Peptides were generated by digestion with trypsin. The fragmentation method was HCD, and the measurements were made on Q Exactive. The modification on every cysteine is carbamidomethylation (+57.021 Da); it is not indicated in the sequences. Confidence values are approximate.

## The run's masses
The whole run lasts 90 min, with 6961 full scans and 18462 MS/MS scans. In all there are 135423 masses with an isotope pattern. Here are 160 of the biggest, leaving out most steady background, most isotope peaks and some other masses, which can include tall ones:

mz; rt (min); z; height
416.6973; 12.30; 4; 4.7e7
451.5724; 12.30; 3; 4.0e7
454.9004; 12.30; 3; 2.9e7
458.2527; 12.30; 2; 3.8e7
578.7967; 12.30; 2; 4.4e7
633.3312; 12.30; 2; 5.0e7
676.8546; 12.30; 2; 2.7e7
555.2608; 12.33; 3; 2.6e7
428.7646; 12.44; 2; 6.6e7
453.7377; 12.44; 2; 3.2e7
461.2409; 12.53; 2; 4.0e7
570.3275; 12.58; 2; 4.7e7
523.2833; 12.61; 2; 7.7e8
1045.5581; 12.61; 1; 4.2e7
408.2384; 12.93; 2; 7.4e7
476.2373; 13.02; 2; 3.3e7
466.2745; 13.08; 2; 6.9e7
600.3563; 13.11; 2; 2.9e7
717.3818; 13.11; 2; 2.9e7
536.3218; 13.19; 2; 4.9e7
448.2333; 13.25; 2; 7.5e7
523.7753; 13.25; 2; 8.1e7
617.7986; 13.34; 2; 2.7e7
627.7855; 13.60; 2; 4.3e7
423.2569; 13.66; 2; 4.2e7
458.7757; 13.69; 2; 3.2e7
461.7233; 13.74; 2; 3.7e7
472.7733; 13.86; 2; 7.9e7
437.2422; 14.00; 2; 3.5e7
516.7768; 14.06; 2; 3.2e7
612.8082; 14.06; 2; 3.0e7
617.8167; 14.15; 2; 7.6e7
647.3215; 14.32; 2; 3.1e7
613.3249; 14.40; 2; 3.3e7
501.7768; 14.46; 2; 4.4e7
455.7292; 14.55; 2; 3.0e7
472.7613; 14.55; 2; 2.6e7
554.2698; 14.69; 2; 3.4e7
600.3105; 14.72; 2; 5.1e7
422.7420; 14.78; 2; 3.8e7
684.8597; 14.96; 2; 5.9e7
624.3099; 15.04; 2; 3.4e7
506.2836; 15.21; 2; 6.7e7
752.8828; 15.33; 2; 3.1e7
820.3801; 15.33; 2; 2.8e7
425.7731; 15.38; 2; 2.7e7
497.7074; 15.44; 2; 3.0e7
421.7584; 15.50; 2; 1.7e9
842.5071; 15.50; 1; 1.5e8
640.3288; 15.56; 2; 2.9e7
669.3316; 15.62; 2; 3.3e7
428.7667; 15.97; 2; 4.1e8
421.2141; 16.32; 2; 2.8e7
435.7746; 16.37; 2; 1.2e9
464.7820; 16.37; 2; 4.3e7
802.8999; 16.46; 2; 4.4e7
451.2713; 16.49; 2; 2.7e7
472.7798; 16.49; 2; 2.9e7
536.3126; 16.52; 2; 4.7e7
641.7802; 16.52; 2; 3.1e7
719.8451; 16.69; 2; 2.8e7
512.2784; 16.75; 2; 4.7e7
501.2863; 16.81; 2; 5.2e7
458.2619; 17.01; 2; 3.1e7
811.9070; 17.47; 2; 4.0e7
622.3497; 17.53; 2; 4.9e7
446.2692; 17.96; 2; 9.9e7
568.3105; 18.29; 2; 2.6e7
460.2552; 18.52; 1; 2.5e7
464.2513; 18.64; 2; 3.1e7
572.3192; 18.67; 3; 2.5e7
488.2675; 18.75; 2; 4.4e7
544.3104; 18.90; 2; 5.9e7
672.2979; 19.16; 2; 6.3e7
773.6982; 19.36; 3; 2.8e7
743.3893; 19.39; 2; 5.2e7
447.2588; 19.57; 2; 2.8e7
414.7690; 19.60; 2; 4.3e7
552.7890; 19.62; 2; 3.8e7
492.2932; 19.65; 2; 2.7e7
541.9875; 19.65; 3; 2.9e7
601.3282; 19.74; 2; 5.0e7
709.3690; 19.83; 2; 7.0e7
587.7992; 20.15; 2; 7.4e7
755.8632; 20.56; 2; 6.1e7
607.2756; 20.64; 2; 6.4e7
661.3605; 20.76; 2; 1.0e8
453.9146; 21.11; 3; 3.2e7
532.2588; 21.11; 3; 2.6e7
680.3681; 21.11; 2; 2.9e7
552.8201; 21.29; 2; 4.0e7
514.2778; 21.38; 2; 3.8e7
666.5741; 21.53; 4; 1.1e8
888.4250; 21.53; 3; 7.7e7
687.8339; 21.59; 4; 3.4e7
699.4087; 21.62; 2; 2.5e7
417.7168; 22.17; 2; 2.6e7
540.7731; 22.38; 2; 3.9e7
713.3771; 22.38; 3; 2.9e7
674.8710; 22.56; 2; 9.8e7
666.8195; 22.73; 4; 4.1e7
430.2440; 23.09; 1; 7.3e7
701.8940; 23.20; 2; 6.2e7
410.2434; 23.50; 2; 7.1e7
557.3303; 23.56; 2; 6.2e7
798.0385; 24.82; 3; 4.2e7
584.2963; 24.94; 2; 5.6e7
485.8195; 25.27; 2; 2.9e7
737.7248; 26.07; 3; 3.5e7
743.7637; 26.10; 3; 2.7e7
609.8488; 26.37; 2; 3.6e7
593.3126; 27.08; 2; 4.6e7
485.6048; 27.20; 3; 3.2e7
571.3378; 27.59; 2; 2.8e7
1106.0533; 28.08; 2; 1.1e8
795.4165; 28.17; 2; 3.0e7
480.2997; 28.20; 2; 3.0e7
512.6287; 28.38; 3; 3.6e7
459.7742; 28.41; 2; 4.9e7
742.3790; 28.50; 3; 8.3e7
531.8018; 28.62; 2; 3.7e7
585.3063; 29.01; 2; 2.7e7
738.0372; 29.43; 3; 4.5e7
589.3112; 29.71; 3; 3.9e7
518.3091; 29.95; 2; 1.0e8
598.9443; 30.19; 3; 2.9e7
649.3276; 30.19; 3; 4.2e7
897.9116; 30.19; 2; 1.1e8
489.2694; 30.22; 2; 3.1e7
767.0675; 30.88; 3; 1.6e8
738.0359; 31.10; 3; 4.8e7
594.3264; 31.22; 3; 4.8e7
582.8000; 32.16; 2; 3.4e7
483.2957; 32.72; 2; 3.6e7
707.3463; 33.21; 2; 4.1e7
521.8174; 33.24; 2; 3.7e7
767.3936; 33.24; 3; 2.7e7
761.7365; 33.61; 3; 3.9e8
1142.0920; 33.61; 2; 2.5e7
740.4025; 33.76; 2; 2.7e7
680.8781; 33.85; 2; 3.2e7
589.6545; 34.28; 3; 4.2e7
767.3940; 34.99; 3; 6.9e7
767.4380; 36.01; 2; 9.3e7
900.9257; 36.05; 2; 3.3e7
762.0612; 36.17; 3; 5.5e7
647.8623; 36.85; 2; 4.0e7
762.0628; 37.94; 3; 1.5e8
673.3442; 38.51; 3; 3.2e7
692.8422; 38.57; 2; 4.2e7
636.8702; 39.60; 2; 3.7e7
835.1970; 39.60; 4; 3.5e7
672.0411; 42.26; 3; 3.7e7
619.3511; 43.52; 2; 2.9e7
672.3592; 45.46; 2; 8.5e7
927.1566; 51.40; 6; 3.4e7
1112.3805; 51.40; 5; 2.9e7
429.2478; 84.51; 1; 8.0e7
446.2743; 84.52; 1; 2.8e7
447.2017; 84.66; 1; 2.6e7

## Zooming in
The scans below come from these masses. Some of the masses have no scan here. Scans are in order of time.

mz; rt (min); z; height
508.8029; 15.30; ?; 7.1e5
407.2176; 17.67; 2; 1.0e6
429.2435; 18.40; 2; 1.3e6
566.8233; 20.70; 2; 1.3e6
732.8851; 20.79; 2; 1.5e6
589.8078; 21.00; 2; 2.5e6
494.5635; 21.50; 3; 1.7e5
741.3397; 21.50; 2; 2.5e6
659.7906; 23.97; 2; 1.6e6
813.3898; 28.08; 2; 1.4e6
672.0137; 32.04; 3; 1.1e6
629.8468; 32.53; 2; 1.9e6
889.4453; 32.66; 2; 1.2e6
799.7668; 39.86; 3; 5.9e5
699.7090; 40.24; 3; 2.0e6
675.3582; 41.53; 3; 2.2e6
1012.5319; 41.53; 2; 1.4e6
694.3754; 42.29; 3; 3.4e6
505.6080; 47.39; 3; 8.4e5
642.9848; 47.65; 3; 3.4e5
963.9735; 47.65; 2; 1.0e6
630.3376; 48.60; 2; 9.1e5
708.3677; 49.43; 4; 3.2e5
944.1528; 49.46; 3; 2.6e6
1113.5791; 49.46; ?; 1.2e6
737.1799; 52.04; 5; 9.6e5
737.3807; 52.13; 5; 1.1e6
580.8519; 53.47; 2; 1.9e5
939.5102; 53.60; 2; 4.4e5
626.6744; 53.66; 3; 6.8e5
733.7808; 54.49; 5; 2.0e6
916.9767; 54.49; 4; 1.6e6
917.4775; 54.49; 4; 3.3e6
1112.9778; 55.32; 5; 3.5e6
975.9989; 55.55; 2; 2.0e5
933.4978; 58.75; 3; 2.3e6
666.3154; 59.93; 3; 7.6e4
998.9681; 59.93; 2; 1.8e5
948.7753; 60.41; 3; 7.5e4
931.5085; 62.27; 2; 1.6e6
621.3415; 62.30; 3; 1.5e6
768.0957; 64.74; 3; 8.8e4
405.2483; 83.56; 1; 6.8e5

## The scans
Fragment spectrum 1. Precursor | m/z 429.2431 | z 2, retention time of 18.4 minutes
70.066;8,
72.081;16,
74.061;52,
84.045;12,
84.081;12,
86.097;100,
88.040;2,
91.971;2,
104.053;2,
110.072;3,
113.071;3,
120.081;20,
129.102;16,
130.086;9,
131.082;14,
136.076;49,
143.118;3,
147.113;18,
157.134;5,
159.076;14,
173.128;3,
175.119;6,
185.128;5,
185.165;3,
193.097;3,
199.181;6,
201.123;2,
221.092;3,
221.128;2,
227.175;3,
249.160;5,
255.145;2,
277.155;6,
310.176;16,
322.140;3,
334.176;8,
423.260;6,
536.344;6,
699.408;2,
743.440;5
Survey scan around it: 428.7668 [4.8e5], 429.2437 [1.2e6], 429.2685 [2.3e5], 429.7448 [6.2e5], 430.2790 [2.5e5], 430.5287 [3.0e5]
Assigned peaks: 147.113 y1 +K, 310.176 y2 +Y, 423.260 y3 +L, 536.344 y4 +L, 699.408 y5 +Y, 159.076 b2 +TG, 322.140 b3 +Y, 129.102 y1-H2O, 130.086 y1-NH3, 74.061 a1, 131.082 a2, 193.097 int GY-CO, 199.181 int LL-CO, 221.092 int GY, 227.175 int LL, 249.160 int YL-CO, 277.155 int YL, 334.176 int GYL, 84.081 immonium K-NH3, 86.097 immonium L/I, 136.076 immonium Y
Candidate: TGYLLYK
Estimated probability: 98%
Also possible: nothing close

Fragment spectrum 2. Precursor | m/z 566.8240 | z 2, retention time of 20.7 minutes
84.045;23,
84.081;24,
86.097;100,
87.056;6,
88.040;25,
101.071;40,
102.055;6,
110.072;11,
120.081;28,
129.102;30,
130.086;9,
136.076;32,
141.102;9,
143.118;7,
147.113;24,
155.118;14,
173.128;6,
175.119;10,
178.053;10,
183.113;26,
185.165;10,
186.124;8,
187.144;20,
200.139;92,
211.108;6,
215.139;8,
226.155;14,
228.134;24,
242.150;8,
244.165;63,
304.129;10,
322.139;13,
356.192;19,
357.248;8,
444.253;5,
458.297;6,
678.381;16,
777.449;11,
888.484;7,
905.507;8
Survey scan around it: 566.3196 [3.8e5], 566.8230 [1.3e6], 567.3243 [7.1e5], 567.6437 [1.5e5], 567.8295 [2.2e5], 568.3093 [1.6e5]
Assigned peaks: 147.113 y1 +K, 244.165 y2 +P, 357.248 y3 +L, 458.297 y4 +T, 678.381 y6 +GY, 777.449 y7 +V, 905.507 y8 +Q, 228.134 b2 +NL, 356.192 b3 +Q, 129.102 y1-H2O, 130.086 y1-NH3, 226.155 y2-H2O, 888.484 y8-NH3, 444.253 y8-H2O²⁺, 211.108 b2-NH3, 87.056 a1, 200.139 a2, 187.144 int TL-CO, 215.139 int TL, 242.150 int LQ, 304.129 int GYT-H2O, 322.139 int GYT, 84.045 immonium Q-NH3, 84.081 immonium K-NH3, 86.097 immonium L/I, 101.071 immonium Q, 136.076 immonium Y
Candidate: NLQVGYTLPK
Estimated probability: 99%
Also possible: nothing close

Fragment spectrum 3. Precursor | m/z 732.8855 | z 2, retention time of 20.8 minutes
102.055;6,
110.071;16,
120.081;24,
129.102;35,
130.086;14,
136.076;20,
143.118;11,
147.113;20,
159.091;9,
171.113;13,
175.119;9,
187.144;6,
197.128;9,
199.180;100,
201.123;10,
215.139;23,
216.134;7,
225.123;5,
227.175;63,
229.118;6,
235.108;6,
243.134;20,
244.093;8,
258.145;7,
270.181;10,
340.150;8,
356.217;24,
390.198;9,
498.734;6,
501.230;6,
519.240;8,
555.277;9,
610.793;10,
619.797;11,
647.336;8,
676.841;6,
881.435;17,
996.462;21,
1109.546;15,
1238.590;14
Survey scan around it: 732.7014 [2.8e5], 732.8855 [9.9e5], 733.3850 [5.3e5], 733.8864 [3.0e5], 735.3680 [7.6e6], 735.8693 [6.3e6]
Assigned peaks: 147.113 y1 +K, 390.198 y3 +NE, 519.240 y4 +E, 647.336 y5 +K, 881.435 y7 +FS, 996.462 y8 +D, 498.734 y8²⁺, 1109.546 y9 +L, 555.277 y9²⁺, 1238.590 y10 +E, 619.797 y10²⁺, 227.175 b2 +LL, 356.217 b3 +E, 129.102 y1-H2O, 130.086 y1-NH3, 258.145 y2-H2O, 501.230 y4-H2O, 610.793 y10-H2O²⁺, 199.180 a2, 201.123 int LD-CO, 215.139 int LE-CO, 216.134 int SK, 225.123 int LE-H2O, 229.118 int LD, 235.108 int FS, 243.134 int LE, 244.093 int EN, 102.055 immonium E, 120.081 immonium F
Candidate: LLELDFSKENEK
Estimated probability: 99%
Also possible: nothing close

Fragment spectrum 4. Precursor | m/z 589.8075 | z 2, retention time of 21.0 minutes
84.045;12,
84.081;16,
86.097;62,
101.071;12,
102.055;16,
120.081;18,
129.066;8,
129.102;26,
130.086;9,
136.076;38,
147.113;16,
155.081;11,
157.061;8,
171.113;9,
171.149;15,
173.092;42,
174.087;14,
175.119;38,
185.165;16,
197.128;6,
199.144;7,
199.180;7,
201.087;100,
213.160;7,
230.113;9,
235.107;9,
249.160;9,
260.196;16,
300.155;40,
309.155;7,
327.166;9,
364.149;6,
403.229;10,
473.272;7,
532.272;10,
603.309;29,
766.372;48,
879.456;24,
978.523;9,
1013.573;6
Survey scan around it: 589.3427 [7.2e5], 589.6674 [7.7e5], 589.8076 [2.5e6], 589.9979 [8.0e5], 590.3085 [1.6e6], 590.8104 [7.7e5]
Assigned peaks: 175.119 y1 +R, 403.229 y3 +ID, 532.272 y4 +E, 603.309 y5 +A, 766.372 y6 +Y, 879.456 y7 +L, 978.523 y8 +V, 201.087 b2 +AE, 300.155 b3 +V, 173.092 a2, 185.165 int VL-CO, 213.160 int VL, 235.107 int YA, 364.149 int YAE, 84.045 immonium E-H2O, 86.097 immonium L/I, 102.055 immonium E, 136.076 immonium Y
Candidate: AEVLYAEIDR
Estimated probability: 99%
Also possible: nothing close

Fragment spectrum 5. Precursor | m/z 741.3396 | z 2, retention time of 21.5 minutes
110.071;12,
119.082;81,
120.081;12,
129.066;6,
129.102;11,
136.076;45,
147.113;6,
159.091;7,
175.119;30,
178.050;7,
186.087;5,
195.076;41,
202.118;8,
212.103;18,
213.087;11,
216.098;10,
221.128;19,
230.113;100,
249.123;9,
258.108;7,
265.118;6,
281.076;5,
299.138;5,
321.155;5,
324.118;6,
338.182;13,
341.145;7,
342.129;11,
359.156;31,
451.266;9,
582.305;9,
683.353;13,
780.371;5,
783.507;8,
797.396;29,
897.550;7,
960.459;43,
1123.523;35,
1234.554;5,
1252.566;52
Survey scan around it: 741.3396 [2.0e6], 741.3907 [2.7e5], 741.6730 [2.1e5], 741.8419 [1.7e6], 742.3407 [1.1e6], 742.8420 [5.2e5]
Assigned peaks: 175.119 y1 +R, 338.182 y2 +Y, 451.266 y3 +L, 582.305 y4 +M, 683.353 y5 +T, 797.396 y6 +N, 960.459 y7 +Y, 1123.523 y8 +Y, 1252.566 y9 +E, 230.113 b2 +TQ, 359.156 b3 +E, 321.155 y2-NH3, 780.371 y6-NH3, 1234.554 y9-H2O, 212.103 b2-H2O, 213.087 b2-NH3, 341.145 b3-H2O, 342.129 b3-NH3, 202.118 a2, 216.098 int NT, 258.108 int QE, 136.076 immonium Y
Candidate: TQEYYNTMLYR
Estimated probability: 99%
Also possible: nothing close

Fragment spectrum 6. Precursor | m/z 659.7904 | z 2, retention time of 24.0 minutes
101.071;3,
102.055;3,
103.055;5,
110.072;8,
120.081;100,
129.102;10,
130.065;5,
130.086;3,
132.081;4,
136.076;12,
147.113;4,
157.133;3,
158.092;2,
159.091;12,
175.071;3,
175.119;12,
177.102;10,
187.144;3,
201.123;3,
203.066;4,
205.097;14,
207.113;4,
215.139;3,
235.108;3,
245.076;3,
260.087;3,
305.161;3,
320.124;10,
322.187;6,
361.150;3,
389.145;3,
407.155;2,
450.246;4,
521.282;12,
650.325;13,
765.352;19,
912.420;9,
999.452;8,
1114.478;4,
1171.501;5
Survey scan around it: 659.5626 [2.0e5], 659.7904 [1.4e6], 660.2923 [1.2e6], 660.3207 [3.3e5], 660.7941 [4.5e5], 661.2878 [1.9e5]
Assigned peaks: 175.119 y1 +R, 322.187 y2 +F, 450.246 y3 +Q, 521.282 y4 +A, 650.325 y5 +E, 765.352 y6 +D, 912.420 y7 +F, 999.452 y8 +S, 1114.478 y9 +D, 1171.501 y10 +G, 205.097 b2 +FG, 320.124 b3 +D, 407.155 b4 +S, 158.092 y1-NH3, 305.161 y2-NH3, 389.145 b4-H2O, 177.102 a2, 175.071 int DS-CO, 203.066 int DS, 207.113 int SF-CO, 235.108 int SF, 245.076 int DE, 260.087 int GDS, 101.071 immonium Q, 102.055 immonium E, 120.081 immonium F
Candidate: FGDSFDEAQFR
Estimated probability: 99%
Also possible: nothing close

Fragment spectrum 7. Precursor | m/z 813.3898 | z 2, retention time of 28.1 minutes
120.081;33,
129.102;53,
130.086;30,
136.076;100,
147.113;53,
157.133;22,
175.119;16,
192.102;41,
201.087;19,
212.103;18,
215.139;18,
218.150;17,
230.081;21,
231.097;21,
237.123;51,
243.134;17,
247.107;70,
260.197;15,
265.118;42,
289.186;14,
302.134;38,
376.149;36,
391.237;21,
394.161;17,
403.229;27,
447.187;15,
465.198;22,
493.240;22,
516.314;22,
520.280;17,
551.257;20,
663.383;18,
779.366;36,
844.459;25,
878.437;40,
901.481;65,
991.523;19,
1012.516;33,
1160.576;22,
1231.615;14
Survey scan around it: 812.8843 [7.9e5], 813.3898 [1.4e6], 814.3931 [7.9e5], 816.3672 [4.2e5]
Assigned peaks: 147.113 y1 +K, 260.197 y2 +L, 391.237 y3 +M, 520.280 y4 +E, 844.459 y7 +PNL, 901.481 y8 +G, 1160.576 y10 +MQ, 1231.615 y11 +A, 265.118 b2 +YT, 394.161 b3 +E, 465.198 b4 +A, 129.102 y1-H2O, 130.086 y1-NH3, 1012.516 y9-NH3, 247.107 b2-H2O, 376.149 b3-H2O, 447.187 b4-H2O, 237.123 a2, 201.087 int EA, 212.103 int PN, 215.139 int LE-CO, 231.097 int TE, 243.134 int LE, 302.134 int TEA, 136.076 immonium Y
Candidate: YTEAMQGPNLEMLK as its M+1 isotope
Estimated probability: 99%
Also possible: nothing close

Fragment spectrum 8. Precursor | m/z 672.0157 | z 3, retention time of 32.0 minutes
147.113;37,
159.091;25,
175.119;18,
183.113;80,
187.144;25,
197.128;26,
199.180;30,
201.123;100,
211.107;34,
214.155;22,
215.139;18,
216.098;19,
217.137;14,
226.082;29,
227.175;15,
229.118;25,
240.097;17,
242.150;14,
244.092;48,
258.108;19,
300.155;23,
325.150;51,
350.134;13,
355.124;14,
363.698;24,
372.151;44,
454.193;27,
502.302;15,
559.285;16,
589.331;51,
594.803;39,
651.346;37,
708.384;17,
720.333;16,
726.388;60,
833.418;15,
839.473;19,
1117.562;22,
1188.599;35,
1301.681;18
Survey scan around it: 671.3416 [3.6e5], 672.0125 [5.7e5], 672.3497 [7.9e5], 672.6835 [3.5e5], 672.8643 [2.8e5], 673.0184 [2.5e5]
Assigned peaks: 147.113 y1 +K, 502.302 y5, 589.331 y6 +S, 726.388 y7 +H, 363.698 y7²⁺, 839.473 y8 +I, 1117.562 y10 +DY, 559.285 y10²⁺, 1188.599 y11 +A, 594.803 y11²⁺, 1301.681 y12 +I, 651.346 y12²⁺, 229.118 b2 +EV, 708.384 y7-H2O, 211.107 b2-H2O, 325.150 b3-H2O, 454.193 b4-H2O, 201.123 a2, 199.180 int II-CO, 214.155 int QI-CO, 216.098 int SGA, 226.082 int NE-H2O, 227.175 int II, 240.097 int EQ-H2O, 242.150 int QI, 244.092 int NE, 258.108 int EQ, 300.155 int IAD, 350.134 int ADY, 372.151 int NEQ
Candidate: EVNEQIIADYIHSGANIK
Estimated probability: 99%
Also possible: nothing close

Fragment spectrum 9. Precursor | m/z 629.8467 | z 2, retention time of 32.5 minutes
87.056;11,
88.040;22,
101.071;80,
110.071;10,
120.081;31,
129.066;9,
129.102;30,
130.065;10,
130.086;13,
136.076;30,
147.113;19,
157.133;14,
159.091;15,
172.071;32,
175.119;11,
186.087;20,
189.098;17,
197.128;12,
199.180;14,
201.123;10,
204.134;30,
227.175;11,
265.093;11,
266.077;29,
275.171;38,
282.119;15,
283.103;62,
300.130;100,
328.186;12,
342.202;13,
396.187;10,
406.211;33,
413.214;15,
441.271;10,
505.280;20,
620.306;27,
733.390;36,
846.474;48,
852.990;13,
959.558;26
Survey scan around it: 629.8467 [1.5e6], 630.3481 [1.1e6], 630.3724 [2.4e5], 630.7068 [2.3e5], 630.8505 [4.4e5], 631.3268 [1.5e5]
Assigned peaks: 147.113 y1 +K, 204.134 y2 +G, 275.171 y3 +A, 406.211 y4 +M, 505.280 y5 +V, 620.306 y6 +D, 733.390 y7 +L, 846.474 y8 +L, 959.558 y9 +I, 172.071 b2 +NG, 300.130 b3 +Q, 413.214 b4 +I, 129.102 y1-H2O, 130.086 y1-NH3, 282.119 b3-H2O, 283.103 b3-NH3, 396.187 b4-NH3, 87.056 a1, 129.066 int AG, 186.087 int GQ, 199.180 int IL-CO, 227.175 int IL, 328.186 int LDV, 342.202 int LLD, 441.271 int LLDV, 88.040 immonium D, 101.071 immonium Q
Candidate: NGQILLDVMAGK
Estimated probability: 99%
Also possible: nothing close

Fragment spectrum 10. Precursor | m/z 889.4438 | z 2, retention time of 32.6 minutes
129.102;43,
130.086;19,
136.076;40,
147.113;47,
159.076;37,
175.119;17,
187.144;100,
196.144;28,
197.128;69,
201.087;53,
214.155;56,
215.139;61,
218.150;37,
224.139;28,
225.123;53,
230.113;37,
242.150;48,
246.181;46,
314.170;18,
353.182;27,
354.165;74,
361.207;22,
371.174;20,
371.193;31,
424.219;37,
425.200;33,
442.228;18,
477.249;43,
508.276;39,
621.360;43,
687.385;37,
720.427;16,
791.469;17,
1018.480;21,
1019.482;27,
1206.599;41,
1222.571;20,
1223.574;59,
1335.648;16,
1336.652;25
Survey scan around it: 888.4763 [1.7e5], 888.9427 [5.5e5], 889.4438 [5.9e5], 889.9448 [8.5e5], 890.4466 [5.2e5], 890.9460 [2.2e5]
Assigned peaks: 147.113 y1 +K, 246.181 y2 +V, 361.207 y3 +D, 508.276 y4 +F, 621.360 y5 +I, 720.427 y6 +V, 791.469 y7 +A, 215.139 b2 +TL, 129.102 y1-H2O, 130.086 y1-NH3, 197.128 b2-H2O, 187.144 a2, 230.113 int TGA
Candidate: TLTGAENGNEAVIFDVK
Estimated probability: 90%
Also possible: nothing close

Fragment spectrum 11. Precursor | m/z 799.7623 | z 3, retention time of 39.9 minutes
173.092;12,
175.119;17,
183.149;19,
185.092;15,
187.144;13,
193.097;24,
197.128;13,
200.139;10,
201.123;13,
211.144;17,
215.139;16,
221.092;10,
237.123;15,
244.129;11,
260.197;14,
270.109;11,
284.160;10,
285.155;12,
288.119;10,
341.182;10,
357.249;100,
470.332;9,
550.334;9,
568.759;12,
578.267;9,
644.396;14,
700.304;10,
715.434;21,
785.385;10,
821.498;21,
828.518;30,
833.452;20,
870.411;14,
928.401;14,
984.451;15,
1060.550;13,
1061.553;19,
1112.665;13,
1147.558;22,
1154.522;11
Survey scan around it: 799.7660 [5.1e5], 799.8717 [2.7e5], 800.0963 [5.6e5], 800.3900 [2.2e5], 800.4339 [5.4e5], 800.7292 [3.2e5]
Assigned peaks: 260.197 y2 +LK, 357.249 y3 +P, 470.332 y4 +I, 644.396 y6 +SS, 715.434 y7 +A, 828.518 y8 +L, 1112.665 y11 +GNI, 700.304 b6, 870.411 b8 +VA, 984.451 b10 +GG, 785.385 b16²⁺, 1154.522 b12-H2O, 1060.550 b22-H2O²⁺, 183.149 int IP-CO, 187.144 int TL-CO, 197.128 int TL-H2O, 201.123 int SI, 211.144 int IP, 215.139 int TL, 285.155 int LGN
Candidate: FVNHSDVAGGSTLGNILASSIPLK
Estimated probability: 90%
Also possible: nothing close

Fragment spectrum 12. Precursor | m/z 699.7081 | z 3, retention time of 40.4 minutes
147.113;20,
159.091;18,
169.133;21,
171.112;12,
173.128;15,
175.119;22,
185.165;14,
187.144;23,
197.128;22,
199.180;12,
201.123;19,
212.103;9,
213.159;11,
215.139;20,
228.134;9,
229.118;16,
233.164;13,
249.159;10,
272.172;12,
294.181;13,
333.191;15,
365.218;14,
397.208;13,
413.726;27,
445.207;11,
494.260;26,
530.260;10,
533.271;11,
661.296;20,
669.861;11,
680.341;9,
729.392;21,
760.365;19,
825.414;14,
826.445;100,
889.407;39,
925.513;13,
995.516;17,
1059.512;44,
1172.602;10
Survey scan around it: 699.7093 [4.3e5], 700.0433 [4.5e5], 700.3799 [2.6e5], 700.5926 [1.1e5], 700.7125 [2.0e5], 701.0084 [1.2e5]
Assigned peaks: 147.113 y1 +K, 333.191 y2 +W, 533.271 y4 +AE, 729.392 y6 +PV, 826.445 y7 +P, 413.726 y7²⁺, 925.513 y8 +V, 661.296 b5, 760.365 b6 +V, 889.407 b7 +E, 445.207 b7²⁺, 1059.512 b9 +LG, 530.260 b9²⁺, 1172.602 b10 +I, 825.414 b7-CH4SO, 995.516 b9-CH4SO, 169.133 int VP-CO, 171.112 int LG, 185.165 int IV-CO, 197.128 int VP, 201.123 int VE-CO, 213.159 int IV, 229.118 int VE, 294.181 int VPP, 365.218 int PPVA, 397.208 int PVAE, 494.260 int PPVAE, 680.341 int PPVAEW, 159.091 immonium W
Candidate: M[Oxidation]RDEIVELGIVPPVAEWK
Estimated probability: 99%
Also possible: nothing close

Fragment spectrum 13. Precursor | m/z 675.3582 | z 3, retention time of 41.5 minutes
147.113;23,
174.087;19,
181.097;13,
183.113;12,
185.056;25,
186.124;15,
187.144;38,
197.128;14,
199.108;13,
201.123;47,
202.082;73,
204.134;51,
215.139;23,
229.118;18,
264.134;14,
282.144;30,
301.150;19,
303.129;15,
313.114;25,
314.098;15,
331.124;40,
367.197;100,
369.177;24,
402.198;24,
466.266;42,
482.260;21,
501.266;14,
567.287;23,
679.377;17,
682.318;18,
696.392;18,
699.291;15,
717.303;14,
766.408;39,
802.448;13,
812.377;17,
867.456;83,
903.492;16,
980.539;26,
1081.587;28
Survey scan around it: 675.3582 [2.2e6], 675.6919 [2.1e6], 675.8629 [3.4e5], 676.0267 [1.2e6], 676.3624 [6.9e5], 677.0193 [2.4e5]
Assigned peaks: 147.113 y1 +K, 204.134 y2 +G, 367.197 y3 +Y, 466.266 y4 +V, 679.377 y6 +NV, 766.408 y7 +S, 867.456 y8 +T, 980.539 y9 +I, 1081.587 y10 +T, 202.082 b2 +NS, 331.124 b3 +E, 717.303 b7, 186.124 y2-H2O, 482.260 y9-NH3²⁺, 185.056 b2-NH3, 313.114 b3-H2O, 314.098 b3-NH3, 699.291 b7-H2O, 812.377 b8-H2O, 174.087 a2, 303.129 a3, 181.097 int PT-H2O, 183.113 int SI-H2O, 187.144 int LT-CO, 197.128 int LT-H2O, 199.108 int PT, 201.123 int SI, 215.139 int LT, 301.150 int SNV, 402.198 int TSNV
Candidate: NSEPTTSILTITSNVVYGK
Estimated probability: 99%
Also possible: nothing close

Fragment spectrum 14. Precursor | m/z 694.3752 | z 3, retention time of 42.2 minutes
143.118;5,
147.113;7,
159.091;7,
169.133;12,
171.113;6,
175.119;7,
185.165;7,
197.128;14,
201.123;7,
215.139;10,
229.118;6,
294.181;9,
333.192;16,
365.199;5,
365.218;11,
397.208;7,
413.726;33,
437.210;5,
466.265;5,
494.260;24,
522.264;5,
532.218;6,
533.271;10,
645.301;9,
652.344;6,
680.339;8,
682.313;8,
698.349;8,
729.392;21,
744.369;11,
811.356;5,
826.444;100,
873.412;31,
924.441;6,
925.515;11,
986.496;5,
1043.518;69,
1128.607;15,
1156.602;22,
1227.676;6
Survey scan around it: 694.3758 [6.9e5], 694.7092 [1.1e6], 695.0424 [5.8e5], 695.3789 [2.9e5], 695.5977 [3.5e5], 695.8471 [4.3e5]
Compared with scan 12, this peptide measures about 16.00 Da lighter. Recurring here: scan 12's y1, y2, y4, y6, y7, y7²⁺ and y8. Shifted by that mass, divided by the ion's charge: that scan's b5 to 645.301, b6 to 744.369, b7 to 873.412, b7²⁺ to 437.210, b9 to 1043.518.
Assigned peaks: 147.113 y1 +K, 333.192 y2 +W, 533.271 y4 +AE, 729.392 y6 +PV, 365.199 y6²⁺, 826.444 y7 +P, 413.726 y7²⁺, 925.515 y8 +V, 532.218 b4, 645.301 b5 +I, 744.369 b6 +V, 873.412 b7 +E, 437.210 b7²⁺, 986.496 b8 +L, 1043.518 b9 +G, 522.264 b9²⁺, 1156.602 b10 +I, 1128.607 a10, 143.118 int LG-CO, 169.133 int VP-CO, 171.113 int LG, 197.128 int VP, 201.123 int VE-CO, 229.118 int VE, 294.181 int VPP, 365.218 int PPVA, 397.208 int PVAE, 494.260 int PPVAE, 680.339 int PPVAEW, 159.091 immonium W
Candidate: MRDEIVELGIVPPVAEWK
Estimated probability: 99%
Also possible: nothing close

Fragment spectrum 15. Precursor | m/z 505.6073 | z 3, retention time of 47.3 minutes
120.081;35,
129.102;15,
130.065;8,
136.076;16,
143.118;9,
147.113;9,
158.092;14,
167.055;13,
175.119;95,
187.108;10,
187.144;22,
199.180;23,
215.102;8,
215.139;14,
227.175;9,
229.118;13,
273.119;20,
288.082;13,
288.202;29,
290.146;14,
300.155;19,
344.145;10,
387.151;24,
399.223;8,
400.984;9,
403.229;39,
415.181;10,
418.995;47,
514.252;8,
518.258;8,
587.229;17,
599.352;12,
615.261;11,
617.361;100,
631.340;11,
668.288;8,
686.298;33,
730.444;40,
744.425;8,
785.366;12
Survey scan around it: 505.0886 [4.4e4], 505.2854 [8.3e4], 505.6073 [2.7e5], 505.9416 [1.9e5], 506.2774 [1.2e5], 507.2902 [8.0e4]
Assigned peaks: 175.119 y1 +R, 290.146 y2 +D, 403.229 y3 +L, 617.361 y5 +LT, 730.444 y6 +I, 387.151 b4, 615.261 b6 +VE, 686.298 b7 +A, 785.366 b8 +V, 158.092 y1-NH3, 273.119 y2-NH3, 599.352 y5-H2O, 668.288 b7-H2O, 129.102 a2, 187.108 int DV-CO, 187.144 int LT-CO, 199.180 int IL-CO, 215.102 int DV, 215.139 int LT, 227.175 int IL, 229.118 int VE, 288.082 int GDD, 300.155 int VEA, 344.145 int DVE, 399.223 int VEAV, 415.181 int DVEA
Candidate: VGDDVEAVILTLDR
Estimated probability: 99%
Also possible: nothing close

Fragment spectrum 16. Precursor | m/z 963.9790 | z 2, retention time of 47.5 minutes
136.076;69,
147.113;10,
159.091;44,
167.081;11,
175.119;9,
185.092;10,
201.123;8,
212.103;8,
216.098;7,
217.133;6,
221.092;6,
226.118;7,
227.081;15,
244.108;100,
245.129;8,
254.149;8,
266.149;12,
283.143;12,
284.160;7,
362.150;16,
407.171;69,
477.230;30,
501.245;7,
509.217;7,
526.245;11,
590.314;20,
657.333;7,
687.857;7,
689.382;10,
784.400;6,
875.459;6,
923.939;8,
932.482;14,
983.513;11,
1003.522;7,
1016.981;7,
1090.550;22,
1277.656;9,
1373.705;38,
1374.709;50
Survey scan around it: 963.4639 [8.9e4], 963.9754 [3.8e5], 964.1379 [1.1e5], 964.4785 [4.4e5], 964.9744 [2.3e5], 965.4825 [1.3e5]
Assigned peaks: 147.113 y1 +K, 477.230 y4 +SNE, 590.314 y5 +I, 689.382 y6 +V, 875.459 y7 +W, 932.482 y8 +G, 1003.522 y9 +A, 1090.550 y10 +S, 1373.705 y13 +PSV, 244.108 b2 +WG, 407.171 b3 +Y, 167.081 int PS-H2O, 185.092 int PS, 201.123 int IS, 216.098 int SAG, 217.133 int FP-CO, 221.092 int GY, 245.129 int FP, 266.149 int PSV-H2O, 284.160 int PSV, 136.076 immonium Y, 159.091 immonium W, 1374.709 y13+i
Candidate: WGYFPSVSAGWVISNEK
Estimated probability: 99%
Also possible: nothing close

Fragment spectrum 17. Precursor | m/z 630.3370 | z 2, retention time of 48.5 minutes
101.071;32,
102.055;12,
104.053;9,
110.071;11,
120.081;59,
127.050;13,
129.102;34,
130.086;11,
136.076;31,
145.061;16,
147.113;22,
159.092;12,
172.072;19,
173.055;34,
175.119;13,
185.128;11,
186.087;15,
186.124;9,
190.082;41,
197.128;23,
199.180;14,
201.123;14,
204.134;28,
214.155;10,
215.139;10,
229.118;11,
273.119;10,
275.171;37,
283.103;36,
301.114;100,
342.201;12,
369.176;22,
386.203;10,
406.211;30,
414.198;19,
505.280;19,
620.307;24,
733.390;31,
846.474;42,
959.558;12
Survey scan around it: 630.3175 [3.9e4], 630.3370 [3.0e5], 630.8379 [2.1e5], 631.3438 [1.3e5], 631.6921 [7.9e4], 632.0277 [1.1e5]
Compared with scan 9, this peptide measures about 0.98 Da heavier. Recurring here: scan 9's y2, y3, y4, y5, y6, y7, y8 and y9. Shifted by that mass: that scan's b2 to 173.055, b3 to 301.114, b4 to 414.198.
Assigned peaks: 147.113 y1 +K, 204.134 y2 +G, 275.171 y3 +A, 406.211 y4 +M, 505.280 y5 +V, 620.307 y6 +D, 733.390 y7 +L, 846.474 y8 +L, 959.558 y9 +I, 173.055 b2 +N[Deamidated]G, 301.114 b3 +Q, 414.198 b4 +I, 129.102 y1-H2O, 130.086 y1-NH3, 186.124 y2-H2O, 283.103 b3-H2O, 145.061 a2, 273.119 a3, 386.203 a4, 186.087 int GQ, 201.123 int LD-CO, 229.118 int LD, 342.201 int LLD, 101.071 immonium Q, 104.053 immonium M
Candidate: N[Deamidated]GQILLDVMAGK
Estimated probability: 95%
Also possible: nothing close

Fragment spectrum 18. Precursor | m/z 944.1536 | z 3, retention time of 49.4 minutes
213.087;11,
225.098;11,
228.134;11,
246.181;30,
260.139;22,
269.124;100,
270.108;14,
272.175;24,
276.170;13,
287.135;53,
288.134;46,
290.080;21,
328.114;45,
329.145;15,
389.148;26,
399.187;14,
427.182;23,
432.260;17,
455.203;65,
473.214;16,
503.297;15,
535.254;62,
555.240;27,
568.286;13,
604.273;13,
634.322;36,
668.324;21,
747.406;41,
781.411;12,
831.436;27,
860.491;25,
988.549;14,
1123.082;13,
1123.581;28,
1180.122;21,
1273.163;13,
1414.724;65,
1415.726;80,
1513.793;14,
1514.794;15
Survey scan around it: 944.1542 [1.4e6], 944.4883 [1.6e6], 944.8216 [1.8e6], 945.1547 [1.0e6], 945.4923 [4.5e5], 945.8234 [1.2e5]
Assigned peaks: 246.181 y2 +VK, 535.254 y4 +CE, 634.322 y5 +V, 747.406 y6 +L, 860.491 y7 +I, 988.549 y8 +Q, 1414.724 y12, 1123.082 y20²⁺, 287.135 b3 +NAT, 473.214 b4 +W, 269.124 b3-H2O, 270.108 b3-NH3, 455.203 b4-H2O, 568.286 b5-H2O, 1415.726 prec²⁺, 213.087 int PD, 228.134 int VQ, 260.139 int TW-CO, 276.170 int FK, 288.134 int TW, 290.080 int CE, 328.114 int PDD, 329.145 int AEQ, 389.148 int VCE, 427.182 int VPDD, 432.260 int GFKV, 555.240 int PDDVQ, 668.324 int PDDVQI, 1123.581 y20²⁺+i
Candidate: NATWIAEQAGFKVPDDVQILVCEVK
Estimated probability: 90%
Also possible: nothing close

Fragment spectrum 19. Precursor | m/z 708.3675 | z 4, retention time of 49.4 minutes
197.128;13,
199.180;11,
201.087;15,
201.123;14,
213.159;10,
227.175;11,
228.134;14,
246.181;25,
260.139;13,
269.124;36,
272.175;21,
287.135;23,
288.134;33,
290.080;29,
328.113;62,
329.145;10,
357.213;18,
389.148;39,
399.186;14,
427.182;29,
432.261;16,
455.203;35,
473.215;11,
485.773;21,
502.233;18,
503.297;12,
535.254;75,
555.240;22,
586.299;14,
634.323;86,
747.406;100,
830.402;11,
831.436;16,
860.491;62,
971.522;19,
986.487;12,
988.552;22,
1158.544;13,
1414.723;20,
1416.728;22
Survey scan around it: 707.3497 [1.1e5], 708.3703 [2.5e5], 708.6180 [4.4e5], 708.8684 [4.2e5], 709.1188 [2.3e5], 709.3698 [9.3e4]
Same neutral mass as scan 18, at another charge and at about the same time. Shared peaks include that scan's b4, y2, y4, y5, y6, y7, y8 and y12.
Assigned peaks: 246.181 y2 +VK, 535.254 y4 +CE, 634.323 y5 +V, 747.406 y6 +L, 860.491 y7 +I, 988.552 y8 +Q, 1414.723 y12, 287.135 b3 +NAT, 473.215 b4 +W, 586.299 b5 +I, 1416.728 b13, 357.213 y3-H2O, 971.522 y8-NH3, 485.773 y8-H2O²⁺, 269.124 b3-H2O, 455.203 b4-H2O, 197.128 int VP, 199.180 int IL-CO, 201.087 int AE, 213.159 int LV, 227.175 int IL, 228.134 int VQ, 260.139 int TW-CO, 288.134 int TW, 290.080 int CE, 328.113 int PDD, 329.145 int AEQ, 389.148 int VCE, 427.182 int VPDD, 432.261 int GFKV, 502.233 int LVCE, 555.240 int PDDVQ
Candidate: NATWIAEQAGFKVPDDVQILVCEVK
Estimated probability: 90%
Also possible: nothing close

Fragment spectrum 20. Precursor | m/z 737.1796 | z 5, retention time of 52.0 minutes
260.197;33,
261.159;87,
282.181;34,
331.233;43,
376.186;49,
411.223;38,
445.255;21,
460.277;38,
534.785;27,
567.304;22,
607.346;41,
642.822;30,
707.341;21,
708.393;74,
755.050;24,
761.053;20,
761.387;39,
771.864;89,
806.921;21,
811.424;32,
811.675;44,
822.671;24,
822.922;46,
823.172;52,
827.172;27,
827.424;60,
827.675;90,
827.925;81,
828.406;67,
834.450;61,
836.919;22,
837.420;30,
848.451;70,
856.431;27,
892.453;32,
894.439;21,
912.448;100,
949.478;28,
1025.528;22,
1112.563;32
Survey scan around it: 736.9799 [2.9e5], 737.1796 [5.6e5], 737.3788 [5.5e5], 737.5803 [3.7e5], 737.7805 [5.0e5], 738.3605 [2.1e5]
Assigned peaks: 260.197 y2 +LK, 331.233 y3 +A, 460.277 y4 +E, 607.346 y5 +F, 708.393 y6 +T, 912.448 y8 +GM[Oxidation], 1025.528 y9 +L, 1112.563 y10 +S, 261.159 b2 +FL, 376.186 b3 +D, 949.478 b8, 837.420 y7-H2O, 848.451 y8-CH4SO, 894.439 y8-H2O, 282.181 int PLA, 411.223 int PLAE, 445.255 int PPLH
Candidate: FLDPPLHEFLPHTDEEIKPLAESLGM[Oxidation]TFEALK as its M+1 isotope
Estimated probability: 90%
Also possible: nothing close

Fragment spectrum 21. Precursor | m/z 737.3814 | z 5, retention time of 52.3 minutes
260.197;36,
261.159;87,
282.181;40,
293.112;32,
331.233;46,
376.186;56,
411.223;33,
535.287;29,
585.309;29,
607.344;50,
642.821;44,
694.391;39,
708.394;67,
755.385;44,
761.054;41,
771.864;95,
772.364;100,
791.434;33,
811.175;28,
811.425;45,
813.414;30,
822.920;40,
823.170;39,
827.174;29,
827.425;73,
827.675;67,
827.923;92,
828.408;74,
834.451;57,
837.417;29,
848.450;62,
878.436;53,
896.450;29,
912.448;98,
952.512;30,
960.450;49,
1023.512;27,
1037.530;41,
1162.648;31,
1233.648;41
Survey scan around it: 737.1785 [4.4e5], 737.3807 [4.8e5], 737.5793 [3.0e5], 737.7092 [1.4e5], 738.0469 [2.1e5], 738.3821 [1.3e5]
Assigned peaks: 260.197 y2 +LK, 331.233 y3 +A, 607.344 y5 +FE, 708.394 y6 +T, 912.448 y8 +GM[Oxidation], 261.159 b2 +FL, 376.186 b3 +D, 791.434 y7-CH4SO, 837.417 y7-H2O, 848.450 y8-CH4SO, 282.181 int PLA, 411.223 int PLAE
Candidate: FLDPPLHEFLPHTDEEIKPLAESLGM[Oxidation]TFEALK as its M+2 isotope
Estimated probability: 60%
Also possible: none of these 40%

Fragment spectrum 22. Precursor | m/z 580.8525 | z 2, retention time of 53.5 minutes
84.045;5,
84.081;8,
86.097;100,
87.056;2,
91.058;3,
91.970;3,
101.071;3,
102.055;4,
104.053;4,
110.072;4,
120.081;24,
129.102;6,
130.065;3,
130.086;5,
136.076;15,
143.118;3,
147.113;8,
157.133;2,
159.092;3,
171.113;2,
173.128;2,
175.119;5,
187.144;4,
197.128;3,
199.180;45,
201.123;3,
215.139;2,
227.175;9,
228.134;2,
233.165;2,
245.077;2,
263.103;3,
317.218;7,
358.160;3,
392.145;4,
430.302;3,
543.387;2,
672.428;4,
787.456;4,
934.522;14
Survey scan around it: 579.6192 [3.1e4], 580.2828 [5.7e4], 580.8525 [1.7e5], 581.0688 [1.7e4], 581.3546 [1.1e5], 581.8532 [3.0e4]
Assigned peaks: no ion series assigned
Candidate: no confident match

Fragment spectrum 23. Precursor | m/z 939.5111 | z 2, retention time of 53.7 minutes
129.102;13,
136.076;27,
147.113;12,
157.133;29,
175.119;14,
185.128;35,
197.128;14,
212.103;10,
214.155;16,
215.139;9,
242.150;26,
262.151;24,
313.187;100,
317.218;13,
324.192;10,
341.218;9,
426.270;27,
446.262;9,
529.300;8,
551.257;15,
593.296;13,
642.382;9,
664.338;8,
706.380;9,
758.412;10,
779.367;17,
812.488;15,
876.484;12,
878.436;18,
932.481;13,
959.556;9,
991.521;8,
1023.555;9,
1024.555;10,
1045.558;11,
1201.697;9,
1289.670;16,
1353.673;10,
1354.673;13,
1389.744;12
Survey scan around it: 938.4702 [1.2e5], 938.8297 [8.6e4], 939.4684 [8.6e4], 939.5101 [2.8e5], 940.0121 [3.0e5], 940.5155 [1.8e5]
Assigned peaks: 147.113 y1 +K, 317.218 y3 +GL, 446.262 y4 +E, 593.296 y5 +M[Oxidation], 706.380 y6 +L, 876.484 y8 +GL, 1023.555 y9 +F, 1353.673 y12 +DNT, 185.128 b2 +AL, 313.187 b3 +Q, 426.270 b4 +L, 129.102 y1-H2O, 529.300 y5-CH4SO, 642.382 y6-CH4SO, 812.488 y8-CH4SO, 959.556 y9-CH4SO, 1289.670 y12-CH4SO, 157.133 a2, 214.155 int LQ-CO, 242.150 int LQ, 341.218 int QLV, 1024.555 y9+i, 1354.673 y12+i
Candidate: ALQLVDNTFGLLM[Oxidation]EGLK
Estimated probability: 99%
Also possible: nothing close

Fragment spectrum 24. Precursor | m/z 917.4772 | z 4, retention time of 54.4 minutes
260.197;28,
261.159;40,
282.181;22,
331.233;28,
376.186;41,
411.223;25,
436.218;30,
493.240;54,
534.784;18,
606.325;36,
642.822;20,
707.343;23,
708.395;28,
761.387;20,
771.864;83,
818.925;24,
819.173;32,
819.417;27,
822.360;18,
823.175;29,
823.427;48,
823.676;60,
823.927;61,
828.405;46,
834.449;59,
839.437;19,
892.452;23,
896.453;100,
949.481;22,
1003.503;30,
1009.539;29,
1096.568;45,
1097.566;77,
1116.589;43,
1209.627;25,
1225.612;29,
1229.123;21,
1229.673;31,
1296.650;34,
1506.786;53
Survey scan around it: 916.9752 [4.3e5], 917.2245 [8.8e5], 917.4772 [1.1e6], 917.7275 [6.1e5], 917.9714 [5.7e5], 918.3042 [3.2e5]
Assigned peaks: 260.197 y2 +LK, 331.233 y3 +A, 708.395 y6 +TFE, 839.437 y7 +M, 896.453 y8 +G, 1009.539 y9 +L, 1225.612 y11 +ES, 1296.650 y12 +A, 1506.786 y14 +PL, 819.417 y22³⁺, 823.175 y29⁴⁺, 261.159 b2 +FL, 376.186 b3 +D, 949.481 b8, 1209.627 b10 +FL, 282.181 int PLA, 411.223 int PLAE, 823.427 y29⁴⁺+i, 823.676 y29⁴⁺+2i, 823.927 y29⁴⁺+3i
Candidate: FLDPPLHEFLPHTDEEIKPLAESLGMTFEALK as its M+2 isotope
Estimated probability: 90%
Also possible: nothing close

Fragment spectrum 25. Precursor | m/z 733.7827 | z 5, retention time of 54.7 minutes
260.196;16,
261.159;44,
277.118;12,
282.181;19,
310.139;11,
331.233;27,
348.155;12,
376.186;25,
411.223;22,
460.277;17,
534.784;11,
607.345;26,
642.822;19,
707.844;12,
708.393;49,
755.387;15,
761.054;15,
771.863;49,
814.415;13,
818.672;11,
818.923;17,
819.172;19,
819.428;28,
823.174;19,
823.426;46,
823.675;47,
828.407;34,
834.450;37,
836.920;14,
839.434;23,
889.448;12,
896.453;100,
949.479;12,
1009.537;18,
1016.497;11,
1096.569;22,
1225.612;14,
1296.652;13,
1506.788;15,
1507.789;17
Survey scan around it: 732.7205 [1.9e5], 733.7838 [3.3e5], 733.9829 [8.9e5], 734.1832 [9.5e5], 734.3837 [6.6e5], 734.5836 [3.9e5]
Assigned peaks: 260.196 y2 +LK, 331.233 y3 +A, 460.277 y4 +E, 607.345 y5 +F, 708.393 y6 +T, 839.434 y7 +M, 896.453 y8 +G, 1009.537 y9 +L, 1096.569 y10 +S, 1225.612 y11 +E, 1296.652 y12 +A, 1506.788 y14 +PL, 261.159 b2 +FL, 376.186 b3 +D, 949.479 b8, 277.118 int EF, 282.181 int PLA, 310.139 int DPP, 348.155 int FEA, 411.223 int PLAE, 1507.789 y14+i
Candidate: FLDPPLHEFLPHTDEEIKPLAESLGMTFEALK
Estimated probability: 99%
Also possible: nothing close

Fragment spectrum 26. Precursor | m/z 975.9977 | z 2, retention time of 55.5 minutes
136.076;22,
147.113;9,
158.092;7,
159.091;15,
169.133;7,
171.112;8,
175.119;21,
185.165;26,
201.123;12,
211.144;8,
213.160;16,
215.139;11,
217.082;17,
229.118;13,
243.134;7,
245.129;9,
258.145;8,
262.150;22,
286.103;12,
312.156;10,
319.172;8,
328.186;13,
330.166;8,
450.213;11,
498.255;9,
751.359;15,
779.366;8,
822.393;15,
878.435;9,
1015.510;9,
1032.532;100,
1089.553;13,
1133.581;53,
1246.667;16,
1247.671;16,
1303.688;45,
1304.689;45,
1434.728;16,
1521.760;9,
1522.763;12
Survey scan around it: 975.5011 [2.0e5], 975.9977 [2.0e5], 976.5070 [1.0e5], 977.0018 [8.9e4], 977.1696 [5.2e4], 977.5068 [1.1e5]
Assigned peaks: 175.119 y1 +R, 262.150 y2 +S, 319.172 y3 +G, 450.213 y4 +M, 751.359 y7 +GLM, 822.393 y8 +A, 1032.532 y10 +PL, 1133.581 y11 +T, 1246.667 y12 +L, 1303.688 y13 +G, 1434.728 y14 +M, 1521.760 y15 +S, 213.160 b2 +VL, 328.186 b3 +D, 1015.510 b10, 158.092 y1-NH3, 498.255 b5-H2O, 185.165 a2, 171.112 int GL, 201.123 int LD-CO, 211.144 int PL, 215.139 int LT, 217.082 int DT, 229.118 int LD, 312.156 int LDT-H2O, 330.166 int LDT, 1247.671 y12+i, 1304.689 y13+i, 1522.763 y15+i
Candidate: VLDTSMGLTPLAGLMMGSR as its M+1 isotope
Estimated probability: 99%
Also possible: nothing close

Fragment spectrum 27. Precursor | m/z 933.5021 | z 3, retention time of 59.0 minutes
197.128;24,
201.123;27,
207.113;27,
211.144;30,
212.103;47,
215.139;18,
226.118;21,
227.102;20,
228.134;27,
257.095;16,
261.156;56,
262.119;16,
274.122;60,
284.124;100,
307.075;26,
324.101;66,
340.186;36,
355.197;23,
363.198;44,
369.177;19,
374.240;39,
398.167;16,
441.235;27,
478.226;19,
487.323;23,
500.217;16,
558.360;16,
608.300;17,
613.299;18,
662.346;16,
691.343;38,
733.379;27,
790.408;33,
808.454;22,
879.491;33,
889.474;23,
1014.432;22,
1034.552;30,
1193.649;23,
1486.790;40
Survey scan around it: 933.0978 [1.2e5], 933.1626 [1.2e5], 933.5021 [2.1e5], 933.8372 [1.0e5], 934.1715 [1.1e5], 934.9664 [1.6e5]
Assigned peaks: 261.156 y2 +NK, 374.240 y3 +I, 487.323 y4 +I, 558.360 y5 +A, 808.454 y7 +SY, 879.491 y8 +A, 1193.649 y11 +NSL, 274.122 b2 +LC, 613.299 b5 +PIE, 284.124 int PEG, 340.186 int PIE, 398.167 int EGPN, 441.235 int PIET, 500.217 int CPIE, 608.300 int PEGPNI
Candidate: LCPIETPEGPNIGLINSLASYAIINK as its M+1 isotope
Estimated probability: 85%
Also possible: none of these 15%

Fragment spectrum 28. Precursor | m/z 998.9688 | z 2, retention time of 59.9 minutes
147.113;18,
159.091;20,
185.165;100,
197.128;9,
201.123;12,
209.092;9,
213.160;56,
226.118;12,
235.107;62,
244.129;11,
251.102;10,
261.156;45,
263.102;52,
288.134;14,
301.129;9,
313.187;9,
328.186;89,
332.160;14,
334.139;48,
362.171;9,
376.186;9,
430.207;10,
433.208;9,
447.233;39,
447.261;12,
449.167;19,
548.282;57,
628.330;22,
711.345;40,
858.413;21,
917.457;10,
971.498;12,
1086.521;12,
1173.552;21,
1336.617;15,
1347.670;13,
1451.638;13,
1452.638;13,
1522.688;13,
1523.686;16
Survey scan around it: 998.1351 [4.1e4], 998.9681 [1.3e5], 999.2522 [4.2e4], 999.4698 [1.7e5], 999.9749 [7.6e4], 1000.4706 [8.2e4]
Assigned peaks: 147.113 y1 +K, 261.156 y2 +N, 447.233 y3 +W, 548.282 y4 +T, 711.345 y5 +Y, 858.413 y6 +F, 971.498 y7 +L, 1086.521 y8 +D, 1173.552 y9 +S, 1336.617 y10 +Y, 1451.638 y11 +D, 1522.688 y12 +A, 213.160 b2 +LV, 328.186 b3 +D, 244.129 y2-NH3, 430.207 y3-NH3, 185.165 a2, 235.107 int DF-CO, 251.102 int YS, 263.102 int DF, 288.134 int TW, 301.129 int WN, 334.139 int DFA, 362.171 int VDF, 376.186 int DLF, 433.208 int VDFA, 449.167 int DFAD, 159.091 immonium W, 1452.638 y11+i, 1523.686 y12+i
Candidate: LVDFADYSDLFYTWNK
Estimated probability: 99%
Also possible: nothing close

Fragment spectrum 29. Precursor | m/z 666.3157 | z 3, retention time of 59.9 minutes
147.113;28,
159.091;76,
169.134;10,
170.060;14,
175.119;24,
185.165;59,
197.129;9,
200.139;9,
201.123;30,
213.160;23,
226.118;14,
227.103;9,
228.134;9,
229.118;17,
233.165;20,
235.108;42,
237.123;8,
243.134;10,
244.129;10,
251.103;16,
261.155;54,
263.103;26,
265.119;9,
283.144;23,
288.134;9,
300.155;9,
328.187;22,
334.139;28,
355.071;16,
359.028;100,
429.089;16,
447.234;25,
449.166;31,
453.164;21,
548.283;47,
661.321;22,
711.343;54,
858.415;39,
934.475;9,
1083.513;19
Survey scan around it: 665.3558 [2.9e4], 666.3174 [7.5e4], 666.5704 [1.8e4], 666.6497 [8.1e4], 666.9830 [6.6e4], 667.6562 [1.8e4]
The same neutral mass as scan 28, at another charge and at about the same time. The peaks in common include scan 28's b2, b3, y1, y2, y3, y4, y5 and y6.
Assigned peaks: 147.113 y1 +K, 261.155 y2 +N, 447.234 y3 +W, 548.283 y4 +T, 711.343 y5 +Y, 858.415 y6 +F, 213.160 b2 +LV, 328.187 b3 +D, 661.321 b6 +FAD, 244.129 y2-NH3, 185.165 a2, 201.123 int DL-CO, 229.118 int DL, 235.108 int DF-CO, 237.123 int YT-CO, 251.103 int YS, 263.103 int DF, 265.119 int YT, 288.134 int TW, 334.139 int DFA, 449.166 int DFAD, 159.091 immonium W
Candidate: LVDFADYSDLFYTWNK
Estimated probability: 99%
Also possible: nothing close

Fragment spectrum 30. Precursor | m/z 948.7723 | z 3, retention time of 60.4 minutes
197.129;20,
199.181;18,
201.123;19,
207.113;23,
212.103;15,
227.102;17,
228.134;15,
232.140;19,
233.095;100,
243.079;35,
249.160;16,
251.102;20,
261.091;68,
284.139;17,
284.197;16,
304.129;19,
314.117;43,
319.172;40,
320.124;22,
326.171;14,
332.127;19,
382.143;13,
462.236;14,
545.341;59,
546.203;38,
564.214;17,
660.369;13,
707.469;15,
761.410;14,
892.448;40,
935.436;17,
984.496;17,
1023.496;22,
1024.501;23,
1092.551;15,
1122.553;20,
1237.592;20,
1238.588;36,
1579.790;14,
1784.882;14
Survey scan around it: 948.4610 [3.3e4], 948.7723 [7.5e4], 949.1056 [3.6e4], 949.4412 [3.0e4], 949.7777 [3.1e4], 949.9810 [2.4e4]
Assigned peaks: 232.140 y2 +GR, 319.172 y3 +S, 545.341 y5 +LI, 660.369 y6 +D, 761.410 y7 +T, 892.448 y8 +M, 1023.496 y9 +M, 1237.592 y11 +DV, 1579.790 y14 +DVK, 984.496 y18²⁺, 261.091 b2 +EM, 332.127 b3 +A, 243.079 b2-H2O, 314.117 b3-H2O, 564.214 b5-H2O, 233.095 a2, 304.129 a3, 201.123 int IS, 251.102 int YS, 320.124 int GFD, 382.143 int YSM, 1024.501 y9+i, 1238.588 y11+i
Candidate: EMAYSMYLAGFDVKDVMMTDLISGR as its M+1 isotope
Estimated probability: 99%
Also possible: nothing close

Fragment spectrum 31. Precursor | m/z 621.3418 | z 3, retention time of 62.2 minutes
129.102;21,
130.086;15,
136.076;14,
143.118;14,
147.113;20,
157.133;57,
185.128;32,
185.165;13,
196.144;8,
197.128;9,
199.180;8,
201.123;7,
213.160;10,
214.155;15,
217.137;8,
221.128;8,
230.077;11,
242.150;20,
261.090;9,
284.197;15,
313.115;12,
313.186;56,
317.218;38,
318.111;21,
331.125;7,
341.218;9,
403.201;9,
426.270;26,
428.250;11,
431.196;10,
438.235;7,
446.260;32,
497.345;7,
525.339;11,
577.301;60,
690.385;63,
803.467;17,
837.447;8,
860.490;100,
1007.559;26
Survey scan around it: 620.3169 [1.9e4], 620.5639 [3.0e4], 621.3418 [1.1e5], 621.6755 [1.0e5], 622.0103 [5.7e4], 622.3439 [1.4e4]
Against scan 23, the neutral mass is about 16.00 Da lighter. Shared peaks include scan 23's b2, b3, b4, y1, y3 and y4. Moved by the same mass: that scan's y5 to 577.301, y6 to 690.385, y8 to 860.490, y9 to 1007.559.
Assigned peaks: 147.113 y1 +K, 317.218 y3 +GL, 446.260 y4 +E, 577.301 y5 +M, 690.385 y6 +L, 803.467 y7 +L, 860.490 y8 +G, 1007.559 y9 +F, 185.128 b2 +AL, 313.186 b3 +Q, 426.270 b4 +L, 525.339 b5 +V, 129.102 y1-H2O, 130.086 y1-NH3, 428.250 y4-H2O, 837.447 b8-H2O, 157.133 a2, 497.345 a5, 185.165 int LV-CO, 213.160 int LV, 214.155 int LQ-CO, 230.077 int DN, 242.150 int LQ, 261.090 int ME, 284.197 int GLL, 313.115 int DNT-H2O, 318.111 int MEG, 331.125 int DNT, 341.218 int QLV, 431.196 int LMEG
Candidate: ALQLVDNTFGLLMEGLK
Estimated probability: 99%
Also possible: nothing close

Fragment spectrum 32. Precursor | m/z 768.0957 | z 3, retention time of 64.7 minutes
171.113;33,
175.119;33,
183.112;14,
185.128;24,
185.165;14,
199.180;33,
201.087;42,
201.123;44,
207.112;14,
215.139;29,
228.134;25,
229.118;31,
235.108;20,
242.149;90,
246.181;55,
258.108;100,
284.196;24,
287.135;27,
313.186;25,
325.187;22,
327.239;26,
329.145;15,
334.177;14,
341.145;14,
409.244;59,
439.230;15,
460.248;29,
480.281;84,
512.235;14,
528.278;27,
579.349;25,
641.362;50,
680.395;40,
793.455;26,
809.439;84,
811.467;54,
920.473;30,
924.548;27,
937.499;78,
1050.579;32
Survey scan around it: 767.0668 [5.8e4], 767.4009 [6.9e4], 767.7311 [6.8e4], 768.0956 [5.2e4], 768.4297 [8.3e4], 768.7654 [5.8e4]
Assigned peaks: 246.181 y2 +VK, 409.244 y3 +Y, 480.281 y4 +A, 579.349 y5 +V, 680.395 y6 +T, 809.439 y7 +E, 937.499 y8 +Q, 1050.579 y9 +L, 171.113 b2 +IG, 284.196 b3 +I, 641.362 b7, 811.467 b9 +LG, 924.548 b10 +I, 920.473 y8-NH3, 460.248 y8-H2O²⁺, 793.455 b9-H2O, 183.112 int TV-H2O, 185.128 int IA, 201.087 int AE, 201.123 int TV, 207.112 int AY-CO, 235.108 int AY, 242.149 int LQ, 258.108 int QE, 287.135 int ASQ, 313.186 int QAL, 329.145 int AEGA, 334.177 int VAY
Candidate: IGIASQALGIAEGALQETVAYVK
Estimated probability: 99%
Also possible: nothing close

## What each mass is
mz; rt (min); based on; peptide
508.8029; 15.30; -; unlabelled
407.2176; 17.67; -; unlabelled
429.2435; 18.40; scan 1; TGYLLYK
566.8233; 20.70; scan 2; NLQVGYTLPK
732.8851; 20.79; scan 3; LLELDFSKENEK
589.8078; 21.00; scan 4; AEVLYAEIDR
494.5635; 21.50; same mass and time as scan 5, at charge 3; TQEYYNTMLYR
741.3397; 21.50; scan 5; TQEYYNTMLYR
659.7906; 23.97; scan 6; FGDSFDEAQFR
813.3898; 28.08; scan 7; YTEAMQGPNLEMLK as its M+1 isotope
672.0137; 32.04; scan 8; EVNEQIIADYIHSGANIK
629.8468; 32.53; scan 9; NGQILLDVMAGK
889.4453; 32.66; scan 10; TLTGAENGNEAVIFDVK
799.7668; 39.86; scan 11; FVNHSDVAGGSTLGNILASSIPLK
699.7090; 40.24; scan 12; M[Oxidation]RDEIVELGIVPPVAEWK
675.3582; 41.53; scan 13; NSEPTTSILTITSNVVYGK
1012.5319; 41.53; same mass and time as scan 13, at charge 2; NSEPTTSILTITSNVVYGK
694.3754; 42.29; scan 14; MRDEIVELGIVPPVAEWK
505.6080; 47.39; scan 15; VGDDVEAVILTLDR
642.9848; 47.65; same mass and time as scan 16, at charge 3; WGYFPSVSAGWVISNEK
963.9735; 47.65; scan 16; WGYFPSVSAGWVISNEK
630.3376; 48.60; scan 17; N[Deamidated]GQILLDVMAGK
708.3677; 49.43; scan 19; NATWIAEQAGFKVPDDVQILVCEVK
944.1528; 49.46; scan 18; NATWIAEQAGFKVPDDVQILVCEVK
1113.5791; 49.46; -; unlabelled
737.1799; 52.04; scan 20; FLDPPLHEFLPHTDEEIKPLAESLGM[Oxidation]TFEALK as its M+1 isotope
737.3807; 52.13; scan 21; FLDPPLHEFLPHTDEEIKPLAESLGM[Oxidation]TFEALK as its M+2 isotope (uncertain)
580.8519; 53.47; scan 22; unlabelled
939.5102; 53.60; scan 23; ALQLVDNTFGLLM[Oxidation]EGLK
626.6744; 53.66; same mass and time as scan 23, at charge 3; ALQLVDNTFGLLM[Oxidation]EGLK
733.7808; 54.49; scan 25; FLDPPLHEFLPHTDEEIKPLAESLGMTFEALK
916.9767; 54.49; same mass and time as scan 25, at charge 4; FLDPPLHEFLPHTDEEIKPLAESLGMTFEALK
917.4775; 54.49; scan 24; FLDPPLHEFLPHTDEEIKPLAESLGMTFEALK as its M+2 isotope
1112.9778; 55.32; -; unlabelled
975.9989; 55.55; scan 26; VLDTSMGLTPLAGLMMGSR as its M+1 isotope
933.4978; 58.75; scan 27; LCPIETPEGPNIGLINSLASYAIINK as its M+1 isotope
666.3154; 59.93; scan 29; LVDFADYSDLFYTWNK
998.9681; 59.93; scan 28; LVDFADYSDLFYTWNK
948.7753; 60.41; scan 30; EMAYSMYLAGFDVKDVMMTDLISGR as its M+1 isotope
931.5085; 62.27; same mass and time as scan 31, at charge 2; ALQLVDNTFGLLMEGLK
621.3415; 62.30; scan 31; ALQLVDNTFGLLMEGLK
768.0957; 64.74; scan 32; IGIASQALGIAEGALQETVAYVK
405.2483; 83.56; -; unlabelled